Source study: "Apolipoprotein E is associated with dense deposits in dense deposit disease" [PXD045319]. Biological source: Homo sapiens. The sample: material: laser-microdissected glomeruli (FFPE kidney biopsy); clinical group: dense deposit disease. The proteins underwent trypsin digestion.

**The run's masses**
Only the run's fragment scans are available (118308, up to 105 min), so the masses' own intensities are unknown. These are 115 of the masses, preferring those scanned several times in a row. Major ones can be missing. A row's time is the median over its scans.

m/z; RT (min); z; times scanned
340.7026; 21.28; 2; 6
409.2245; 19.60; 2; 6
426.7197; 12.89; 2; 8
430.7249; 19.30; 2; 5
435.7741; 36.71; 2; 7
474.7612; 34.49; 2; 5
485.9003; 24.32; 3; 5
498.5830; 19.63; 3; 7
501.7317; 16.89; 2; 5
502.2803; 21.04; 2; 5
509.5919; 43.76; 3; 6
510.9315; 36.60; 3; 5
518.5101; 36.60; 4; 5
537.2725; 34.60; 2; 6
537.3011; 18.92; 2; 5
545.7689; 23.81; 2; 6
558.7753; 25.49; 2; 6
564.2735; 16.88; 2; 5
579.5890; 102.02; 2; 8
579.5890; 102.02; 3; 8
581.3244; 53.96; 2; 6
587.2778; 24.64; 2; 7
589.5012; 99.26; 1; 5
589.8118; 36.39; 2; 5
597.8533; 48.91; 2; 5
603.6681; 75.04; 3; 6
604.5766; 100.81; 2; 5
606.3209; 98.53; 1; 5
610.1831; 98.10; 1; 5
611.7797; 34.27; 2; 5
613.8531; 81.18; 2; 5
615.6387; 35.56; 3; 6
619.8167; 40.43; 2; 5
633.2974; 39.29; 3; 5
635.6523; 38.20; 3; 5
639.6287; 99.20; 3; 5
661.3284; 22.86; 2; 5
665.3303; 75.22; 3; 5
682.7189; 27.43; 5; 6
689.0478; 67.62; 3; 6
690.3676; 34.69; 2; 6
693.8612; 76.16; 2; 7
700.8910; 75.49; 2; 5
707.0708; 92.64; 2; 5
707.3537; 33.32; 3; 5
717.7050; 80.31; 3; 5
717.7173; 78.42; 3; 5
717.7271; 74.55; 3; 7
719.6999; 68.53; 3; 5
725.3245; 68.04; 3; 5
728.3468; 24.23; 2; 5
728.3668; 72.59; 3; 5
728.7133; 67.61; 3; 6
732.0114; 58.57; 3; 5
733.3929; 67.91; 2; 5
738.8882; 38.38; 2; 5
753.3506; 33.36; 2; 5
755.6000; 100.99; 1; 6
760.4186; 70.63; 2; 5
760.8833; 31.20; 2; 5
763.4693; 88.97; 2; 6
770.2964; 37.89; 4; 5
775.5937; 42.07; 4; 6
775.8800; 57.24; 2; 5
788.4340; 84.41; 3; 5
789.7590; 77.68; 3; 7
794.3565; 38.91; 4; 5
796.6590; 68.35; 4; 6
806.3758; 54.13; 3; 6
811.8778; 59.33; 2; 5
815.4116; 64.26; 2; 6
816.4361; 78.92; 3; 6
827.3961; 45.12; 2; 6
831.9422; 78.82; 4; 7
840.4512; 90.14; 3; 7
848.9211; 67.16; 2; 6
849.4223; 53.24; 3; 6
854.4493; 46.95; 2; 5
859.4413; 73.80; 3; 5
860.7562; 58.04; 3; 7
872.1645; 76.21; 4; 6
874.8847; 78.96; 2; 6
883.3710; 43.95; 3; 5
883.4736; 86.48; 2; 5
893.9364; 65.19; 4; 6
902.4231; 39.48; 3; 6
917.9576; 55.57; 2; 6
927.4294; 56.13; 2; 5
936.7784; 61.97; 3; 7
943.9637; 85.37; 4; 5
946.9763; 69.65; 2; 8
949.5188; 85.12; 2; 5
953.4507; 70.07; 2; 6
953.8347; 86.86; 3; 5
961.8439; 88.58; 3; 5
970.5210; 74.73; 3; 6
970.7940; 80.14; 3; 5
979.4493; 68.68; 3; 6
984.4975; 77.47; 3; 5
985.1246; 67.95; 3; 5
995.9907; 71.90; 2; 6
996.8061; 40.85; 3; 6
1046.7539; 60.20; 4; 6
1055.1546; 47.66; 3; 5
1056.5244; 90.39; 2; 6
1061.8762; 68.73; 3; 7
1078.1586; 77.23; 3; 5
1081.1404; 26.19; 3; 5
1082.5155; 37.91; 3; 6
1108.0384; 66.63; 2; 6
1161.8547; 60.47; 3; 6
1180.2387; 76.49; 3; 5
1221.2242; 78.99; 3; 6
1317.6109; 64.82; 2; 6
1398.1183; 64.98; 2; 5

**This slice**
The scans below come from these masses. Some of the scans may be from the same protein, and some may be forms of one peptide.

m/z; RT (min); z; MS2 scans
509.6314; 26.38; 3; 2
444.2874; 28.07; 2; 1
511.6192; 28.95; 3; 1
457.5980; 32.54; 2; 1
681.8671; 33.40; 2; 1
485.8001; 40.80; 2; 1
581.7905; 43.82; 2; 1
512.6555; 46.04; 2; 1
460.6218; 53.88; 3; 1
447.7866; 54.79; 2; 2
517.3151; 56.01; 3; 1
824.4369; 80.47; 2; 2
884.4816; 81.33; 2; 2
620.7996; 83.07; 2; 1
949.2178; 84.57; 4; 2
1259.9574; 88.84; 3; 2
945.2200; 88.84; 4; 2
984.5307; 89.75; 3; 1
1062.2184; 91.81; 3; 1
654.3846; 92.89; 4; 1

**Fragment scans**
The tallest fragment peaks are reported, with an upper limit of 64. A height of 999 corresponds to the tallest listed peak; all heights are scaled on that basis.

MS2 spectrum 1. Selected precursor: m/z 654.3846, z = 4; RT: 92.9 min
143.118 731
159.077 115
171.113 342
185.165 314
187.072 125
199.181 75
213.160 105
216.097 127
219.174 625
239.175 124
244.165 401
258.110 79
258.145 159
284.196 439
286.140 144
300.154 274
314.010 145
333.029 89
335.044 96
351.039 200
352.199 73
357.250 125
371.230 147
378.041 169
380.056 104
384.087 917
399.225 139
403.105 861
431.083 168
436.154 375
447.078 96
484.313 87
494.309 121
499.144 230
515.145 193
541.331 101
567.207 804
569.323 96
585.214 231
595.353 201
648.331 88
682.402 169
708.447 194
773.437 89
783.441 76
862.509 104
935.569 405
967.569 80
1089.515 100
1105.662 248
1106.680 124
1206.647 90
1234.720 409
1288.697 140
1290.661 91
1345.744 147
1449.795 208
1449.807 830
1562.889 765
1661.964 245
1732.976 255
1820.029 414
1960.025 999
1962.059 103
Matched peaks:
a2: 143.118
internal SA: 159.077
b2: 171.113
internal LV-CO: 185.165
internal GE: 187.072
internal LV: 213.160
internal SQ: 216.097
y2: 244.165
internal QE: 258.110
internal SAV: 258.145
b3: 284.196
internal VGE: 286.140
internal GEI: 300.154
internal LTH: 352.199
y3: 357.250
internal LSAV: 371.230
internal LVGE: 399.225
y4: 494.309
a6: 541.331
b6: 569.323
y5: 595.353
b7: 682.402
y6: 708.447
y14-NH3^2+: 773.437
y8: 935.569
y10: 1105.662
y11: 1234.720
y12-NH3: 1345.744
y13: 1449.807
y14: 1562.889
y15: 1661.964
y16: 1732.976
y17: 1820.029
Candidates, best first:
- GLLVGEILSAVLSQEGINILTHLPK	0.99
Source protein: Complement C5 (C5, P01031)

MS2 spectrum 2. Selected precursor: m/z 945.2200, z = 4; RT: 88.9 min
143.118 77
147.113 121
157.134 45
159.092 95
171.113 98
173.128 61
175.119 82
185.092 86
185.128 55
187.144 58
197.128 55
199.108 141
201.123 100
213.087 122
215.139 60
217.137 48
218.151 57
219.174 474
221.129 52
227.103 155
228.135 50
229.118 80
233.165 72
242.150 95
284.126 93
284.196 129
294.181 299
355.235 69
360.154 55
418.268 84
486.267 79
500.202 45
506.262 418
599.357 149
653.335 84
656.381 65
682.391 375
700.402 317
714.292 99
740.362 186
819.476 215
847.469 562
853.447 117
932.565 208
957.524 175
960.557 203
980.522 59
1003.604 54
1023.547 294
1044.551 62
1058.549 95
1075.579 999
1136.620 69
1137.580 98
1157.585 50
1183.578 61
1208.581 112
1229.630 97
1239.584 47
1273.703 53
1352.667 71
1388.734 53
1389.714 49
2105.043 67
Matched peaks:
y1: 147.113
internal TV-CO: 173.128
internal DP-CO: 185.092
internal LT-CO: 187.144
internal LT-H2O: 197.128
internal PE-CO: 199.108
internal TV: 201.123
internal DP: 213.087
internal LT: 215.139
internal PE: 227.103
internal ID: 229.118
internal PEG: 284.126
y2: 294.181
internal FPD: 360.154
b4: 486.267
internal PEGSE: 500.202
y4: 506.262
b5: 599.357
y5: 653.335
b6-H2O: 682.391
b6: 700.402
y6: 740.362
a7: 819.476
b7: 847.469
y7: 853.447
b8: 960.557
y9: 1023.547
b9-NH3: 1058.549
b9: 1075.579
y10: 1136.620
y11: 1273.703
y12: 1388.734
y18: 2105.043
Candidates, best first:
- RETVLTFIDPEGSEVDMVEEIDHIGIISFPDFK	0.99
Source protein: Complement C5 (C5, P01031)
Likely also present: LGLALNFSVFHYEIANSPEEAISLAK/3 at m/z 945.16, with b2 171.113, y2 218.151, b3 284.196, b4 355.235, y4 418.268, y9 957.524

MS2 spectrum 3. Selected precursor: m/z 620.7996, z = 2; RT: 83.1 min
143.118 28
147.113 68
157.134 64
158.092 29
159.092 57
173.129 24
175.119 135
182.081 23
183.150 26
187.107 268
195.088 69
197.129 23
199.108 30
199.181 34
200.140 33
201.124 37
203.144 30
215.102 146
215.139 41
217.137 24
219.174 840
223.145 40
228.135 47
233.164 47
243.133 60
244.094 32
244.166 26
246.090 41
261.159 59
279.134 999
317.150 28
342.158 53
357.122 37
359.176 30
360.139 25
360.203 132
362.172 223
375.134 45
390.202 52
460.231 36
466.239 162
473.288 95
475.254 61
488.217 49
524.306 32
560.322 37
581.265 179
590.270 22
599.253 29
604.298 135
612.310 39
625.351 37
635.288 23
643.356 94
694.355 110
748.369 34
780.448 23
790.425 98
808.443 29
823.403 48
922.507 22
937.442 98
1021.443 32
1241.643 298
Matched peaks:
y1: 182.081
a2: 187.107
b2: 215.102
y2: 279.134
internal EMN-H2O: 357.122
internal MNI: 359.176
b3: 362.172
internal EMN: 375.134
internal FLE: 390.202
b4: 475.254
internal LEMN: 488.217
b5: 604.298
Candidates, best first:
- DVFLEMNIPY	0.99
Source protein: Complement C5 (C5, P01031)

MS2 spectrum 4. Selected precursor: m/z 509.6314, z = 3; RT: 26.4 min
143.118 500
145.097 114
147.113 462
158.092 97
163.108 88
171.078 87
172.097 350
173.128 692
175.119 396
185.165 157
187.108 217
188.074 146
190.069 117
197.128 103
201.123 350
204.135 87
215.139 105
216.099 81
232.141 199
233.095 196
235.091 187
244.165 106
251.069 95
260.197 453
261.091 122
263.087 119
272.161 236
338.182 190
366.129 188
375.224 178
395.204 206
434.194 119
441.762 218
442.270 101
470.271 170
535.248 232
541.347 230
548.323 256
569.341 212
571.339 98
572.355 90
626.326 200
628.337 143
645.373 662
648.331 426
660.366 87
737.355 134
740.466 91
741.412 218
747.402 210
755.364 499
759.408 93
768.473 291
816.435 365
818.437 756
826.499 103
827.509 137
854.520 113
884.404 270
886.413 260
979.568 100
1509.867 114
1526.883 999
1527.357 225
Matched peaks:
y1-NH3: 158.092
y1: 175.119
y2: 338.182
b8^2+: 441.762
b4: 470.271
a5: 541.347
y4: 548.323
b5: 569.341
y5: 645.373
y6: 759.408
b7: 768.473
y7: 816.435
b9: 979.568
precursor: 1526.883
Candidates, best first:
- REALVK[Methyl]GNPPIYR	0.90
Source protein: Complement C5 (C5, P01031)

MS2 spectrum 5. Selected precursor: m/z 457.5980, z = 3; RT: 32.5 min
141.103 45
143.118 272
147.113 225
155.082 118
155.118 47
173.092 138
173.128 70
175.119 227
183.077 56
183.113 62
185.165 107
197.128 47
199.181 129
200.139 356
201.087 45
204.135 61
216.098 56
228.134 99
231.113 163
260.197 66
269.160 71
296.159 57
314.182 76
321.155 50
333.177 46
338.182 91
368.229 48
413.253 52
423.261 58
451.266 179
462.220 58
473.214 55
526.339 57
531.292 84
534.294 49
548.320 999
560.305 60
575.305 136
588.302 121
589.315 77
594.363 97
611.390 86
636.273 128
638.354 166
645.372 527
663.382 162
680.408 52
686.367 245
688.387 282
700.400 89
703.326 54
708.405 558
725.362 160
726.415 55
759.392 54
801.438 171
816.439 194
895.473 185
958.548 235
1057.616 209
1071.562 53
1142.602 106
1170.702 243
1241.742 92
Against scan 4, this peptide measures about 156.10 Da lighter. Shared peaks include that scan's y1, y2, y4, y5 and y7.
Matched peaks:
a2: 173.092
y1: 175.119
b2-H2O: 183.077
internal K[Methyl]G: 200.139
b2: 201.087
b3-H2O: 296.159
internal K[Methyl]GN: 314.182
y2-NH3: 321.155
y2: 338.182
internal VK[Methyl]GN: 413.253
y3: 451.266
y4-NH3: 531.292
y4: 548.320
b6-H2O: 594.363
y5: 645.372
b7-H2O: 708.405
b7: 726.415
y7: 816.439
y8: 958.548
y9: 1057.616
y10: 1170.702
y11: 1241.742
Candidates, best first:
- EALVK[Methyl]GNPPIYR	0.90
Source protein: Complement C5 (C5, P01031)

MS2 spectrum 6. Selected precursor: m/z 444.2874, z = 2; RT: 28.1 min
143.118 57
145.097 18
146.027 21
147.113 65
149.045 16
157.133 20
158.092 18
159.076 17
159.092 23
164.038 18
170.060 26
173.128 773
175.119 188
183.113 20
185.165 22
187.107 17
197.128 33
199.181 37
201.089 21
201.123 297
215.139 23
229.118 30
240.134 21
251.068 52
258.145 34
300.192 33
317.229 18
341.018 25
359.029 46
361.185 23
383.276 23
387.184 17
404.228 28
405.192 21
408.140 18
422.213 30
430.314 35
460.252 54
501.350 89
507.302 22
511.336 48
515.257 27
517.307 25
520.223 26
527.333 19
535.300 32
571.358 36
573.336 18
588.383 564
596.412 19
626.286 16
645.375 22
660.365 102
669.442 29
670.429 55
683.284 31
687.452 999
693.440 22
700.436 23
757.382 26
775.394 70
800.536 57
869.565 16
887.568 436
Matched peaks:
y1-NH3: 158.092
internal SA: 159.076
a2: 173.128
y1: 175.119
b2-H2O: 183.113
internal VS: 187.107
b2: 201.123
internal VSA-H2O: 240.134
internal VSA: 258.145
b3: 300.192
y2: 317.229
y3: 430.314
y4: 501.350
y5-NH3: 571.358
y5: 588.383
y6-H2O: 669.442
y6-NH3: 670.429
y6: 687.452
y7: 800.536
precursor: 887.568
Candidates, best first:
- SIVSALK[Methyl]R	0.90
Source protein: Complement C5 (C5, P01031)

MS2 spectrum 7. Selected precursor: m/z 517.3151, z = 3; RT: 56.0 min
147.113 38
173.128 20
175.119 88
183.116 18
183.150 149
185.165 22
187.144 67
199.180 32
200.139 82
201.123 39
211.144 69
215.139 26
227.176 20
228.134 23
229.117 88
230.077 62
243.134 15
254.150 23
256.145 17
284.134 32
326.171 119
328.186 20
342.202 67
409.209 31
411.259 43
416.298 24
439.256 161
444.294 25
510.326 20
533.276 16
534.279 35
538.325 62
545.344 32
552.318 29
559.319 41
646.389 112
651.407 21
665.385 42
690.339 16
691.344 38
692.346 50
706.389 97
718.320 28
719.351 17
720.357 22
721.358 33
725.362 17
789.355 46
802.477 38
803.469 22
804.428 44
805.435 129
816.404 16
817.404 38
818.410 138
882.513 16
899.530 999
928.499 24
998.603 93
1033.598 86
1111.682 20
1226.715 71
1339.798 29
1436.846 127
Matched peaks:
y1: 175.119
a2: 183.150
y3-NH3^2+: 200.139
internal LD-CO: 201.123
b2: 211.144
internal EI-CO: 215.139
internal LD: 229.117
internal EI: 243.134
internal PK[Formyl]: 254.150
internal PLD: 326.171
internal DLV: 328.186
internal LDL: 342.202
a4: 411.259
y3: 416.298
b4: 439.256
internal PLDLV: 538.325
y4: 545.344
y5: 646.389
b6: 651.407
y6: 802.477
y7-NH3: 882.513
y7: 899.530
y8: 998.603
y9: 1111.682
y10: 1226.715
y11: 1339.798
y12: 1436.846
Candidates, best first:
- IPLDLVPK[Formyl]TEIKR	0.90
Source protein: Complement C5 (C5, P01031)

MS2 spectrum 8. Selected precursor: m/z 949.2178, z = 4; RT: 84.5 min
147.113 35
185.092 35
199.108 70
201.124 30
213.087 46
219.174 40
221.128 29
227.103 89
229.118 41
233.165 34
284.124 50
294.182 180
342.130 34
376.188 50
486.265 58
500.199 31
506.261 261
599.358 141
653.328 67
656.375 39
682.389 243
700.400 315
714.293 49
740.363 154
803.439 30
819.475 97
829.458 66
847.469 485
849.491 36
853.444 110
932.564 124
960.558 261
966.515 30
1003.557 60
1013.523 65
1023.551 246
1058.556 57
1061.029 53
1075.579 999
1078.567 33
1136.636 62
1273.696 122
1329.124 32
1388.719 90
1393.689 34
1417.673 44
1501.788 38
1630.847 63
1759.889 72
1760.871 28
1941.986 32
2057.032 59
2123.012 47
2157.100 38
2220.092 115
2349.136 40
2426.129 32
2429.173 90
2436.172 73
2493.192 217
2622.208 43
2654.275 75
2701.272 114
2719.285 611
Compared with scan 2, the neutral mass is about 15.99 Da heavier. Recurring here: that scan's y4, y5, y6, y7, y9, y10, y11 and y12.
Matched peaks:
y1: 147.113
internal DP-CO: 185.092
internal PE-CO: 199.108
internal TV: 201.124
internal DP: 213.087
internal PE: 227.103
internal ID: 229.118
internal PEG: 284.124
y2: 294.182
internal DPE: 342.130
internal FID: 376.188
b4: 486.265
internal PEGSE: 500.199
y4: 506.261
b5: 599.358
y5: 653.328
b6-H2O: 682.389
b6: 700.400
y6: 740.363
a7: 819.475
b7-H2O: 829.458
b7: 847.469
y7: 853.444
a8: 932.564
b8: 960.558
y9: 1023.551
b9-NH3: 1058.556
b9: 1075.579
y10: 1136.636
y11: 1273.696
y12: 1388.719
y14: 1630.847
y15: 1759.889
y17-CH4SO: 1941.986
y18-CH4SO: 2057.032
y19: 2220.092
y20: 2349.136
y21: 2436.172
y22: 2493.192
y23: 2622.208
y24-H2O: 2701.272
y24: 2719.285
Candidates, best first:
- RETVLTFIDPEGSEVDM[Oxidation]VEEIDHIGIISFPDFK	0.99
Source protein: Complement C5 (C5, P01031)

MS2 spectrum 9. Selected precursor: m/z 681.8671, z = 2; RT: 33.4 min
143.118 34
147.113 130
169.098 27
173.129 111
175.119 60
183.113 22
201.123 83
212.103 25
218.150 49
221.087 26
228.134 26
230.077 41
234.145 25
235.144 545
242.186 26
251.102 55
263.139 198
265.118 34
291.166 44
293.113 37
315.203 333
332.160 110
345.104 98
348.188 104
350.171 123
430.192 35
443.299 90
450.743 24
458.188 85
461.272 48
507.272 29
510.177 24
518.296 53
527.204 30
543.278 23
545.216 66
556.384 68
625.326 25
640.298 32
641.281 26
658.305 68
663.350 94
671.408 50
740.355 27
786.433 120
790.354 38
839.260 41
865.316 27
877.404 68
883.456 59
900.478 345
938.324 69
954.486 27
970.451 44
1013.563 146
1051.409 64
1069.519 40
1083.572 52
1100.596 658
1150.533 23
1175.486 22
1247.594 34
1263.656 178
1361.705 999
Matched peaks:
y1: 147.113
internal PA: 169.098
y2-NH3: 201.123
y2: 218.150
internal LN: 228.134
internal ND: 230.077
a2: 235.144
internal LK: 242.186
internal YS: 251.102
b2: 263.139
y3: 315.203
b3-H2O: 332.160
internal NDD: 345.104
b3: 350.171
internal SLND: 430.192
y4: 443.299
y8^2+: 450.743
internal LNDD: 458.188
y5: 556.384
y6: 671.408
y7: 786.433
y8-NH3: 883.456
y8: 900.478
y9: 1013.563
y10-NH3: 1083.572
y10: 1100.596
y11: 1263.656
Candidates, best first:
- VYSLNDDLKPAK	0.99
Source protein: Complement C5 (C5, P01031)
Likely also present: YEVTEDVYTSR/2 at m/z 681.31, with y1 175.119, b2 293.113, y5 625.326, y6 740.355, y8 970.451, y9 1069.519

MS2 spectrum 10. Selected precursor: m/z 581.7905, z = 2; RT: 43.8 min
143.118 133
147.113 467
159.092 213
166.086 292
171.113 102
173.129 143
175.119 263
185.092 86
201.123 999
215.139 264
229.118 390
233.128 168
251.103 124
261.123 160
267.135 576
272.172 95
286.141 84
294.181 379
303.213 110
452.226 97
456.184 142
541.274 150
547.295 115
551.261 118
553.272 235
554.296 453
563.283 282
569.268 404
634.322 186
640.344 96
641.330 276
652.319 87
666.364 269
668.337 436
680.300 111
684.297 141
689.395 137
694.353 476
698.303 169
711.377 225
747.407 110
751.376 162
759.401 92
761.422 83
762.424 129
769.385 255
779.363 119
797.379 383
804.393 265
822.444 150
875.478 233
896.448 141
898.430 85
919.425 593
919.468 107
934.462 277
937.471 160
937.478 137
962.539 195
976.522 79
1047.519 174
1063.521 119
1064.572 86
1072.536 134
Matched peaks:
y1: 166.086
a2: 201.123
b2: 229.118
y2: 267.135
b3: 286.141
b7: 684.297
a8: 769.385
b8-H2O: 779.363
b8: 797.379
b9: 896.448
y9: 934.462
y10: 1063.521
Candidates, best first:
- VEGSSSHLVTF	0.99
Source protein: Complement C5 (C5, P01031)

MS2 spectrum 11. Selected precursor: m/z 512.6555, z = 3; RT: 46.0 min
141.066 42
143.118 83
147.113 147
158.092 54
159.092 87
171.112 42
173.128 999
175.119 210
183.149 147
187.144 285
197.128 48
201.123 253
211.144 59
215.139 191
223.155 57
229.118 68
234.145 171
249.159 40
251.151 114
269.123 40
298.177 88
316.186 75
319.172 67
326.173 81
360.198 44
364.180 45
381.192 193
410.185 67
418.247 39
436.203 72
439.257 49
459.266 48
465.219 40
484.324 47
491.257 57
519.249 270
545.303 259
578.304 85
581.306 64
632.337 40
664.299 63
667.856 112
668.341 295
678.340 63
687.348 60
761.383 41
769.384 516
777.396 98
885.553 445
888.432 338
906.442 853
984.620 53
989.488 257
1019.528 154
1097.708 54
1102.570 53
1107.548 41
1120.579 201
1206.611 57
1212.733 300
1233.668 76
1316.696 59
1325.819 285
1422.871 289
Matched peaks:
y1-NH3: 158.092
y1: 175.119
a2: 183.149
b2: 211.144
internal PLD: 326.173
b4: 439.257
y7: 885.553
y8: 984.620
y9: 1097.708
y10: 1212.733
y11: 1325.819
y12: 1422.871
Candidates, best first:
- IPLDLVPK[Methyl]TEIKR	0.40
- IPLDLVPKTEIK[Methyl]R	0.40
These differ only in where the modification sits.
Source protein: Complement C5 (C5, P01031), if the peptide is right

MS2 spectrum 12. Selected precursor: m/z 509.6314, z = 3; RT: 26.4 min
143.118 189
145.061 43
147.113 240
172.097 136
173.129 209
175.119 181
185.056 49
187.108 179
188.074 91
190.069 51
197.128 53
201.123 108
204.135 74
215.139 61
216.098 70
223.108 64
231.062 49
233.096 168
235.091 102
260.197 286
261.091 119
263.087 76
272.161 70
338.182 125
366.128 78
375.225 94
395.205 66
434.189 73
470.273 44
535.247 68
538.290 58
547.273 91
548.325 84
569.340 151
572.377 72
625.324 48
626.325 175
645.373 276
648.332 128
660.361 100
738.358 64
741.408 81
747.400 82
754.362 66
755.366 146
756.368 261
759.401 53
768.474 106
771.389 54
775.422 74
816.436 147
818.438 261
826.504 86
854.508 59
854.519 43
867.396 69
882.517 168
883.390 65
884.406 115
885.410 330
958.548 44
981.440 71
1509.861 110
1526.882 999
Same precursor as scan 4 and at about the same time. The peaks in common include scan 4's b4, b5, b7, y1, y2, y4, y5 and y7.
Matched peaks:
y1: 175.119
y2: 338.182
b4: 470.273
y4: 548.325
b5: 569.340
y5: 645.373
b7: 768.474
y7: 816.436
a8: 854.519
b8: 882.517
y8: 958.548
precursor: 1526.882
Candidates, best first:
- REALVK[Methyl]GNPPIYR	0.90
Source protein: Complement C5 (C5, P01031)

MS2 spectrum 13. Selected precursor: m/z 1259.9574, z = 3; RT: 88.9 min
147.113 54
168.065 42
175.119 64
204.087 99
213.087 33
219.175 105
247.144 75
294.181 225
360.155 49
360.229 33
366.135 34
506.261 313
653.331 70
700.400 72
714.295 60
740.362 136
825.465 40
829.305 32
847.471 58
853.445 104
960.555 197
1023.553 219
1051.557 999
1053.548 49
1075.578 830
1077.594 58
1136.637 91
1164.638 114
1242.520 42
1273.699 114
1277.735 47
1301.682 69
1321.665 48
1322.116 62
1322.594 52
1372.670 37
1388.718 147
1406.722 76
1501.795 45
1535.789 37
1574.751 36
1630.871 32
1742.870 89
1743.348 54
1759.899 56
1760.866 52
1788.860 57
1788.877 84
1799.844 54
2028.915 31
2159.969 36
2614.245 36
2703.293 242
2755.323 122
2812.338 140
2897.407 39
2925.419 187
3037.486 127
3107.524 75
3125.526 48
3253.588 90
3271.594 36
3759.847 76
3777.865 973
The same neutral mass as scan 2, in a different charge state and at about the same time. Recurring here: that scan's y4, y5, y6, y7, y9, y10, y11 and y12.
Matched peaks:
y1: 147.113
internal DP: 213.087
y2: 294.181
internal FPD: 360.155
y4: 506.261
y5: 653.331
b6: 700.400
y6: 740.362
b7: 847.471
y7: 853.445
b8: 960.555
y9: 1023.553
b9: 1075.578
y10: 1136.637
y11: 1273.699
b11: 1301.682
y12: 1388.718
y13: 1501.795
b14: 1574.751
y14: 1630.871
b31^2+: 1742.870
y15: 1759.899
a16: 1760.866
b16: 1788.860
y24: 2703.293
b24: 2755.323
b25: 2812.338
b26: 2925.419
b28-H2O: 3107.524
b28: 3125.526
precursor: 3777.865
Candidates, best first:
- RETVLTFIDPEGSEVDMVEEIDHIGIISFPDFK	0.99
Source protein: Complement C5 (C5, P01031)

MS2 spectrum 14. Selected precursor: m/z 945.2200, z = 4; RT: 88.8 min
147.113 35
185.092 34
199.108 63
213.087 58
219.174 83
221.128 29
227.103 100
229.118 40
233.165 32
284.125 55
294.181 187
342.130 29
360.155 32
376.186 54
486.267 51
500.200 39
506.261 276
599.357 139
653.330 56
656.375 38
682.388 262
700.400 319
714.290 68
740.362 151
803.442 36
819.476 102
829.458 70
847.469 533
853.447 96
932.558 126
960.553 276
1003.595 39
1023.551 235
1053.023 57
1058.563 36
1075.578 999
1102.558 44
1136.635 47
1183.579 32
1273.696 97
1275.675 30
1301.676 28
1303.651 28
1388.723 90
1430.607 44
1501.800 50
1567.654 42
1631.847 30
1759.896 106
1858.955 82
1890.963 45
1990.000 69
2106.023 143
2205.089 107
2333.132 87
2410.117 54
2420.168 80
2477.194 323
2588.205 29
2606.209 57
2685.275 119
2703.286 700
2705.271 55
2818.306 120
Same precursor as scan 2 and at about the same time. The peaks in common include that scan's y4, y5, y6, y7, y9, y10, y11 and y12.
Matched peaks:
y1: 147.113
internal DP-CO: 185.092
internal PE-CO: 199.108
internal DP: 213.087
internal PE: 227.103
internal ID: 229.118
internal PEG: 284.125
y2: 294.181
internal DPE: 342.130
internal FPD: 360.155
internal FID: 376.186
b4: 486.267
internal PEGSE: 500.200
y4: 506.261
b5: 599.357
y5: 653.330
b6-H2O: 682.388
b6: 700.400
y6: 740.362
a7: 819.476
b7-H2O: 829.458
b7: 847.469
y7: 853.447
a8: 932.558
b8: 960.553
y9: 1023.551
y18^2+: 1053.023
b9: 1075.578
y19^2+: 1102.558
y10: 1136.635
y11: 1273.696
b11: 1301.676
y12: 1388.723
y13: 1501.800
y15: 1759.896
y16: 1858.955
y17: 1990.000
y20: 2333.132
y21: 2420.168
y22: 2477.194
y23-H2O: 2588.205
y24-H2O: 2685.275
y24: 2703.286
y25: 2818.306
Candidates, best first:
- RETVLTFIDPEGSEVDMVEEIDHIGIISFPDFK	0.99
Source protein: Complement C5 (C5, P01031)

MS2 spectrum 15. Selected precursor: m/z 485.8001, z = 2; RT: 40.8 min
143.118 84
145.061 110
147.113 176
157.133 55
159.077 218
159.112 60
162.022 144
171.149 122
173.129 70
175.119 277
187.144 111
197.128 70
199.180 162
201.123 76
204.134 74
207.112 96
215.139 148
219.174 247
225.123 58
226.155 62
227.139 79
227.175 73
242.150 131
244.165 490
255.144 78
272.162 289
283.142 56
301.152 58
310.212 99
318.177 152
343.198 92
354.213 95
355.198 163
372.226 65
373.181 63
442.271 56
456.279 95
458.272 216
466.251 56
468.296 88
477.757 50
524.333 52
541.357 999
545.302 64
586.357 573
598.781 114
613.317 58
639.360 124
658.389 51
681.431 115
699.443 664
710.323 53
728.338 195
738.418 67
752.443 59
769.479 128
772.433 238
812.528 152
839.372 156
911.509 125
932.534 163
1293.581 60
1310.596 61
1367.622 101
Matched peaks:
y1: 147.113
b2: 159.077
y2-H2O: 226.155
y2-NH3: 227.139
y2: 244.165
b3: 272.162
internal TIQ: 343.198
y3-H2O: 354.213
y3-NH3: 355.198
y3: 372.226
y5: 586.357
y6-H2O: 681.431
y6: 699.443
y7: 812.528
Candidates, best first:
- SAILTIQPK	0.99
Source protein: Complement C5 (C5, P01031)

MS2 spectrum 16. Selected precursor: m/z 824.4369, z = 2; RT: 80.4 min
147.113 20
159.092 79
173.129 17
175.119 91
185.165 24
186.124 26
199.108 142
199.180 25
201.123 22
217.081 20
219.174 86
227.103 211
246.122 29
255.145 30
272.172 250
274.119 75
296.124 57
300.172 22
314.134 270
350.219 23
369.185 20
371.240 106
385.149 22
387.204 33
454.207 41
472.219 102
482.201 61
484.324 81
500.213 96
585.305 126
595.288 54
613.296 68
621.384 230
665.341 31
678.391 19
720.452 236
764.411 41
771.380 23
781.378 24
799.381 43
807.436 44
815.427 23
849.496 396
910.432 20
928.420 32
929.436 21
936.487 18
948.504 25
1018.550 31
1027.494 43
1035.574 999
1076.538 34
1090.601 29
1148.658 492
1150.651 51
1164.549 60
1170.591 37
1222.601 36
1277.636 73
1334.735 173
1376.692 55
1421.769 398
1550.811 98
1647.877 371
Matched peaks:
imm. W: 159.092
y1: 175.119
a2: 199.108
internal ES: 217.081
b2: 227.103
internal SW-CO: 246.122
y2-NH3: 255.145
y2: 272.172
internal SW: 274.119
b3-H2O: 296.124
internal WL: 300.172
b3: 314.134
internal VHL: 350.219
y3: 371.240
internal SWL: 387.204
a4: 472.219
b4-H2O: 482.201
y4: 484.324
b4: 500.213
a5: 585.305
b5-H2O: 595.288
b5: 613.296
y5: 621.384
y6: 720.452
a6: 771.380
b6: 799.381
precursor-H2O^2+: 815.427
y7: 849.496
b7: 928.420
y8-NH3: 1018.550
b8: 1027.494
y8: 1035.574
y9: 1148.658
b9: 1164.549
b10: 1277.636
y10: 1334.735
b11: 1376.692
y11: 1421.769
y12: 1550.811
Candidates, best first:
- PESWLWEVHLVPR	0.99
Source protein: Complement C5 (C5, P01031)

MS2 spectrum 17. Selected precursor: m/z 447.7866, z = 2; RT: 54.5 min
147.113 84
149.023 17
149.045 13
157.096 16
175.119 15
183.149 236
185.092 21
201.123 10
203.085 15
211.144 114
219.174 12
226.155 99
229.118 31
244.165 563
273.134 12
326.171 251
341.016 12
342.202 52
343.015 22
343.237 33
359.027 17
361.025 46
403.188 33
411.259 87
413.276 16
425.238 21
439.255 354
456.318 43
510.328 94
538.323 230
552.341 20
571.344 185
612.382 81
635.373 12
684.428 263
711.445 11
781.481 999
Relative to scan 7, this peptide measures about 655.36 Da lighter. Recurring here: that scan's b2 and b4. Shifted by that mass: that scan's y6 to 147.113 (y1 here), y7 to 244.165 (y2 here), y8 to 343.237 (y3 here), y9 to 456.318 (y4 here), y10 to 571.344 (y5 here).
Matched peaks:
y1: 147.113
a2: 183.149
internal LD-CO: 201.123
b2: 211.144
y2-H2O: 226.155
internal LD: 229.118
y2: 244.165
internal PLD: 326.171
internal LDL: 342.202
y3: 343.237
a4: 411.259
internal DLVP: 425.238
b4: 439.255
y4: 456.318
internal PLDLV: 538.323
b5: 552.341
y5: 571.344
internal PLDLVP: 635.373
y6: 684.428
y7: 781.481
Candidates, best first:
- IPLDLVPK	0.99
Source protein: Complement C5 (C5, P01031)

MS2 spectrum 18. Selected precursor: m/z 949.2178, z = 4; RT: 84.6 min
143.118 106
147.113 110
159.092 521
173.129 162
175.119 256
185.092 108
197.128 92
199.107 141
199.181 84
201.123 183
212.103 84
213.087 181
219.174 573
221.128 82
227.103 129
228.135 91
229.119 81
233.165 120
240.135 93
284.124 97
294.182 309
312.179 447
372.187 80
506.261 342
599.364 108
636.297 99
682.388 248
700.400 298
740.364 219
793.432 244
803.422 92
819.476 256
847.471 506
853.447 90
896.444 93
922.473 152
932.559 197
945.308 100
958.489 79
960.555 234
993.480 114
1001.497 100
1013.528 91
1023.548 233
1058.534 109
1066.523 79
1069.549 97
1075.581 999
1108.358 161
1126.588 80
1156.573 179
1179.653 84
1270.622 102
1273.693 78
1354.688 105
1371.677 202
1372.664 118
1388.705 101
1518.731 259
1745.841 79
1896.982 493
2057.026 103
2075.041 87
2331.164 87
The same precursor as scan 8 and at about the same time. Shared peaks include scan 8's b9, y1, y2, y4, y6, y7, y9 and y11.
Matched peaks:
y1: 147.113
internal PEG: 284.124
y2: 294.182
y4: 506.261
y5-NH3: 636.297
b6-H2O: 682.388
b6: 700.400
y6: 740.364
a7: 819.476
b7: 847.471
y7: 853.447
a8: 932.559
b8: 960.555
y9: 1023.548
b9: 1075.581
y11: 1273.693
y31-H2O^2+: 1745.841
y18-CH4SO: 2057.026
Candidates, best first:
- RETVLTFIDPEGSEVDM[Oxidation]VEEIDHIGIISFPDFK	0.90
Source protein: Complement C5 (C5, P01031)

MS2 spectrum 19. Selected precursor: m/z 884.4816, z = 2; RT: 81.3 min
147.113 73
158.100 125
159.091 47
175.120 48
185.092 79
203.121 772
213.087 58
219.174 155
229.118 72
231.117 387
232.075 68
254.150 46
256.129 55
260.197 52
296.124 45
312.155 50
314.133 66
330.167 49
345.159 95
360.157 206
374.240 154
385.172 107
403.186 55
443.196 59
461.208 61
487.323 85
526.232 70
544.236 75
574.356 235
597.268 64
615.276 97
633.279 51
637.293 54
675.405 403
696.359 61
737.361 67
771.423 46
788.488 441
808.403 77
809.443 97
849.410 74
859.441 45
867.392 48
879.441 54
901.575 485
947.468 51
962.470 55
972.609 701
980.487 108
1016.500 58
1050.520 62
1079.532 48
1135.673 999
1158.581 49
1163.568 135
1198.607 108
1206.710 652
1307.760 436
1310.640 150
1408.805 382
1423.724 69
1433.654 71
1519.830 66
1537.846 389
Matched peaks:
y1: 147.113
a2: 203.121
internal VE: 229.118
b2: 231.117
y2: 260.197
internal VET-H2O: 312.155
internal VET: 330.167
b3: 360.157
y3: 374.240
internal ETTA: 403.186
b4-H2O: 443.196
b4: 461.208
y4: 487.323
y5: 574.356
b6-H2O: 615.276
y6: 675.405
y7: 788.488
b8: 867.392
y8: 901.575
b9-H2O: 962.470
y9: 972.609
y10: 1135.673
y11: 1206.710
y12: 1307.760
y13: 1408.805
y14-H2O: 1519.830
y14: 1537.846
Candidates, best first:
- MVETTAYALLTSLNLK	0.99
Source protein: Complement C5 (C5, P01031)

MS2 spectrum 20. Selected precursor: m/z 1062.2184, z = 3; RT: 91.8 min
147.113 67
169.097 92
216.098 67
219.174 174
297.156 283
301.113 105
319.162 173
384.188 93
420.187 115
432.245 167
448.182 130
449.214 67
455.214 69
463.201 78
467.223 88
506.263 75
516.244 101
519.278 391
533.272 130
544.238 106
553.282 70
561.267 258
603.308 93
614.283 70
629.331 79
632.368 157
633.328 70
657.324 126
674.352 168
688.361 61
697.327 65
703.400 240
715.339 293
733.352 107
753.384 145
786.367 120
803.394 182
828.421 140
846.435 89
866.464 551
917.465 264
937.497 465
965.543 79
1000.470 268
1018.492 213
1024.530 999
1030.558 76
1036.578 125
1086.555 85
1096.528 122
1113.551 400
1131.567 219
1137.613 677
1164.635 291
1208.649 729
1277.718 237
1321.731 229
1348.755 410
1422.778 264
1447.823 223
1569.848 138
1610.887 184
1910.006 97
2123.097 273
Matched peaks:
y1: 147.113
internal PA: 169.097
internal NT: 216.098
internal PAQ: 297.156
b3: 301.113
y3: 319.162
internal PAQS: 384.188
a4: 420.187
y4: 432.245
b4: 448.182
y5: 519.278
a5: 533.272
b5-NH3: 544.238
b5: 561.267
y6: 632.368
b6-NH3: 657.324
b6: 674.352
y7: 703.400
b7-NH3: 786.367
b7: 803.394
y8: 866.464
y9: 937.497
b9-H2O: 1000.470
b9: 1018.492
y10: 1024.530
b10-H2O: 1113.551
b10: 1131.567
y11: 1137.613
y12: 1208.649
y13: 1321.731
y14: 1422.778
y15: 1569.848
Candidates, best first:
- ADNFLLENTLPAQSTFTLAISAYALSLGDK	0.99
Source protein: Complement C5 (C5, P01031)

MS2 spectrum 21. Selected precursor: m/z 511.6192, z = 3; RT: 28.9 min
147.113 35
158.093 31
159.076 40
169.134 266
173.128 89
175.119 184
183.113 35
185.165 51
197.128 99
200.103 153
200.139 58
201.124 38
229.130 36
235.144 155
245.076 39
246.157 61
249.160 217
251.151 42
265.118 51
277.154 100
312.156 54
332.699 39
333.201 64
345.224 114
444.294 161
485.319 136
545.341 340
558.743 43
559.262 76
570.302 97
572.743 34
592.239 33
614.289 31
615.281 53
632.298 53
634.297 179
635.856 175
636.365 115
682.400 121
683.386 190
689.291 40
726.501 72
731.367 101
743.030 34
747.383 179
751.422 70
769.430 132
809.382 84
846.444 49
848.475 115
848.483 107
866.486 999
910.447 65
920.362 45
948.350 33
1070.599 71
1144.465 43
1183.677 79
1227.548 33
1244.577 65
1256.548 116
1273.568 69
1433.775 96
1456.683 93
Matched peaks:
y1-NH3: 158.093
y1: 175.119
a2: 235.144
y4: 485.319
y11^2+: 635.856
y6: 726.501
y9: 1070.599
y10: 1183.677
y12: 1433.775
Candidates, best first:
- VYSLNDDLKPAK[Methyl]R	0.40
Source protein: Complement C5 (C5, P01031), if the peptide is right

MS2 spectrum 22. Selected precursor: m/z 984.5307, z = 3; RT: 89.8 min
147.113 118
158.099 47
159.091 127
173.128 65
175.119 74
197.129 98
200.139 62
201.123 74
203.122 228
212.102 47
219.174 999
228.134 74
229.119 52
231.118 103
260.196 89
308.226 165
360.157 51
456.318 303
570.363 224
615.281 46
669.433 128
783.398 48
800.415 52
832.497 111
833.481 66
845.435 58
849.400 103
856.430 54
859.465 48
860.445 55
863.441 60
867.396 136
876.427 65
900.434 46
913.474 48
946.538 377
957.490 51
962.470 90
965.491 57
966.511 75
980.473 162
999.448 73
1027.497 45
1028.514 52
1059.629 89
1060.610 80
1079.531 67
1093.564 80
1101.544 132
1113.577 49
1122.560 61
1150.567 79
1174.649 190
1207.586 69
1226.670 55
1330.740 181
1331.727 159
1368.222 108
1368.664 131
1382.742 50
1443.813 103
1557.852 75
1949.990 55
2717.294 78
Compared with scan 19, the neutral mass is about 1183.62 Da heavier. The peaks in common include scan 19's b2, b3, b8, y1 and y2. Shifted by that mass: that scan's y3 to 1557.852 (y13 here).
Matched peaks:
y1: 147.113
internal SL-CO: 173.128
internal PV: 197.129
internal LN-CO: 200.139
internal SL: 201.123
a2: 203.122
internal NP: 212.102
internal LN: 228.134
internal VE: 229.119
b2: 231.118
y2: 260.196
b3: 360.157
y4: 456.318
y5: 570.363
b6-H2O: 615.281
y6: 669.433
y7: 832.497
b8: 867.396
y8: 946.538
b9-H2O: 962.470
b9: 980.473
y9: 1059.629
b10: 1093.564
y10: 1174.649
y11: 1330.740
y12: 1443.813
y13: 1557.852
Candidates, best first:
- MVETTAYALLTSLNLK[Formyl]DINYVNPVIK	0.90
Source protein: Complement C5 (C5, P01031)

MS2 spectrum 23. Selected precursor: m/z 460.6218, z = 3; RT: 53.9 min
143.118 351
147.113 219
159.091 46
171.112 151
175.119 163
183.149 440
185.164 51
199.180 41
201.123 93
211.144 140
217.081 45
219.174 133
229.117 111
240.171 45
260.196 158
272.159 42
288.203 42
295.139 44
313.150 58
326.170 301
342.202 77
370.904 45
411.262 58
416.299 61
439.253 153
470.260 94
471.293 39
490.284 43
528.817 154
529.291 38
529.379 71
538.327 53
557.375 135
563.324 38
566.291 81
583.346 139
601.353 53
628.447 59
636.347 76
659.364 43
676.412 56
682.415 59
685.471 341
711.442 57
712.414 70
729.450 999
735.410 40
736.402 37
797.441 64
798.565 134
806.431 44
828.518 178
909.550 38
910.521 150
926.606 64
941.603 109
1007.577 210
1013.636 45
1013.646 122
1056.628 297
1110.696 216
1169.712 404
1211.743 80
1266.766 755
Relative to scan 17, this peptide measures about 485.28 Da heavier. The peaks in common include that scan's b2, b4 and y1. Shifted by that mass: scan 17's y2 to 729.450 (y6 here), y3 to 828.518 (y7 here), y4 to 941.603 (y8 here), y5 to 1056.628 (y9 here), y6 to 1169.712 (y10 here).
Matched peaks:
y1: 147.113
a2: 183.149
internal LD-CO: 201.123
b2: 211.144
internal LD: 229.117
internal PK[Methyl]: 240.171
y2: 260.196
internal PLD: 326.170
internal LDL: 342.202
a4: 411.262
b4: 439.253
internal PK[Methyl]TE: 470.260
y4: 490.284
y9^2+: 528.817
internal PLDLV: 538.327
internal PK[Methyl]TEI: 583.346
y6-H2O: 711.442
y6: 729.450
y7: 828.518
y8: 941.603
y9: 1056.628
y10: 1169.712
y11: 1266.766
Candidates, best first:
- IPLDLVPK[Methyl]TEIK	0.85
Source protein: Complement C5 (C5, P01031)

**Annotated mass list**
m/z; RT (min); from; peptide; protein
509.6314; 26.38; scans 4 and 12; REALVK[Methyl]GNPPIYR; C5
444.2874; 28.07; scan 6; SIVSALK[Methyl]R; C5
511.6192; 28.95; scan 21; VYSLNDDLKPAK[Methyl]R (only a guess); C5, if the peptide is right
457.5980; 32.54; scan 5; EALVK[Methyl]GNPPIYR; C5
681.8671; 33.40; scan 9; VYSLNDDLKPAK; C5
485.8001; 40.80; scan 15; SAILTIQPK; C5
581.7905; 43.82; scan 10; VEGSSSHLVTF; C5
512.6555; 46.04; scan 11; IPLDLVPK[Methyl]TEIKR (only a guess); C5, if the peptide is right
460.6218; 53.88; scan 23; IPLDLVPK[Methyl]TEIK; C5
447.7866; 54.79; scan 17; IPLDLVPK; C5
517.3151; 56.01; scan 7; IPLDLVPK[Formyl]TEIKR; C5
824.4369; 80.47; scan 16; PESWLWEVHLVPR; C5
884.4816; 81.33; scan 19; MVETTAYALLTSLNLK; C5
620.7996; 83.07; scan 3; DVFLEMNIPY; C5
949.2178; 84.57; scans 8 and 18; RETVLTFIDPEGSEVDM[Oxidation]VEEIDHIGIISFPDFK; C5
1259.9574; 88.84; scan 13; RETVLTFIDPEGSEVDMVEEIDHIGIISFPDFK; C5
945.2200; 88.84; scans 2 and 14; RETVLTFIDPEGSEVDMVEEIDHIGIISFPDFK; C5
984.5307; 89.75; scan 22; MVETTAYALLTSLNLK[Formyl]DINYVNPVIK; C5
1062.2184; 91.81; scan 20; ADNFLLENTLPAQSTFTLAISAYALSLGDK; C5
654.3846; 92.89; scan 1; GLLVGEILSAVLSQEGINILTHLPK; C5

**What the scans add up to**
- Scans 1, 2, 3, 4, 5, 6, 7, 8, 9, 10, 12, 13, 14, 15, 16, 17, 18, 19, 20, 22 and 23: 16 peptides of Complement C5 (C5, P01031). These scans cover residues 82-90, 145-189, 770-782, 822-831, 888-898, 963-975, 981-1005, 1171-1200, 1207-1226 and 1247-1272 of its 1676 residues. Scans 11 and 21 may belong here too.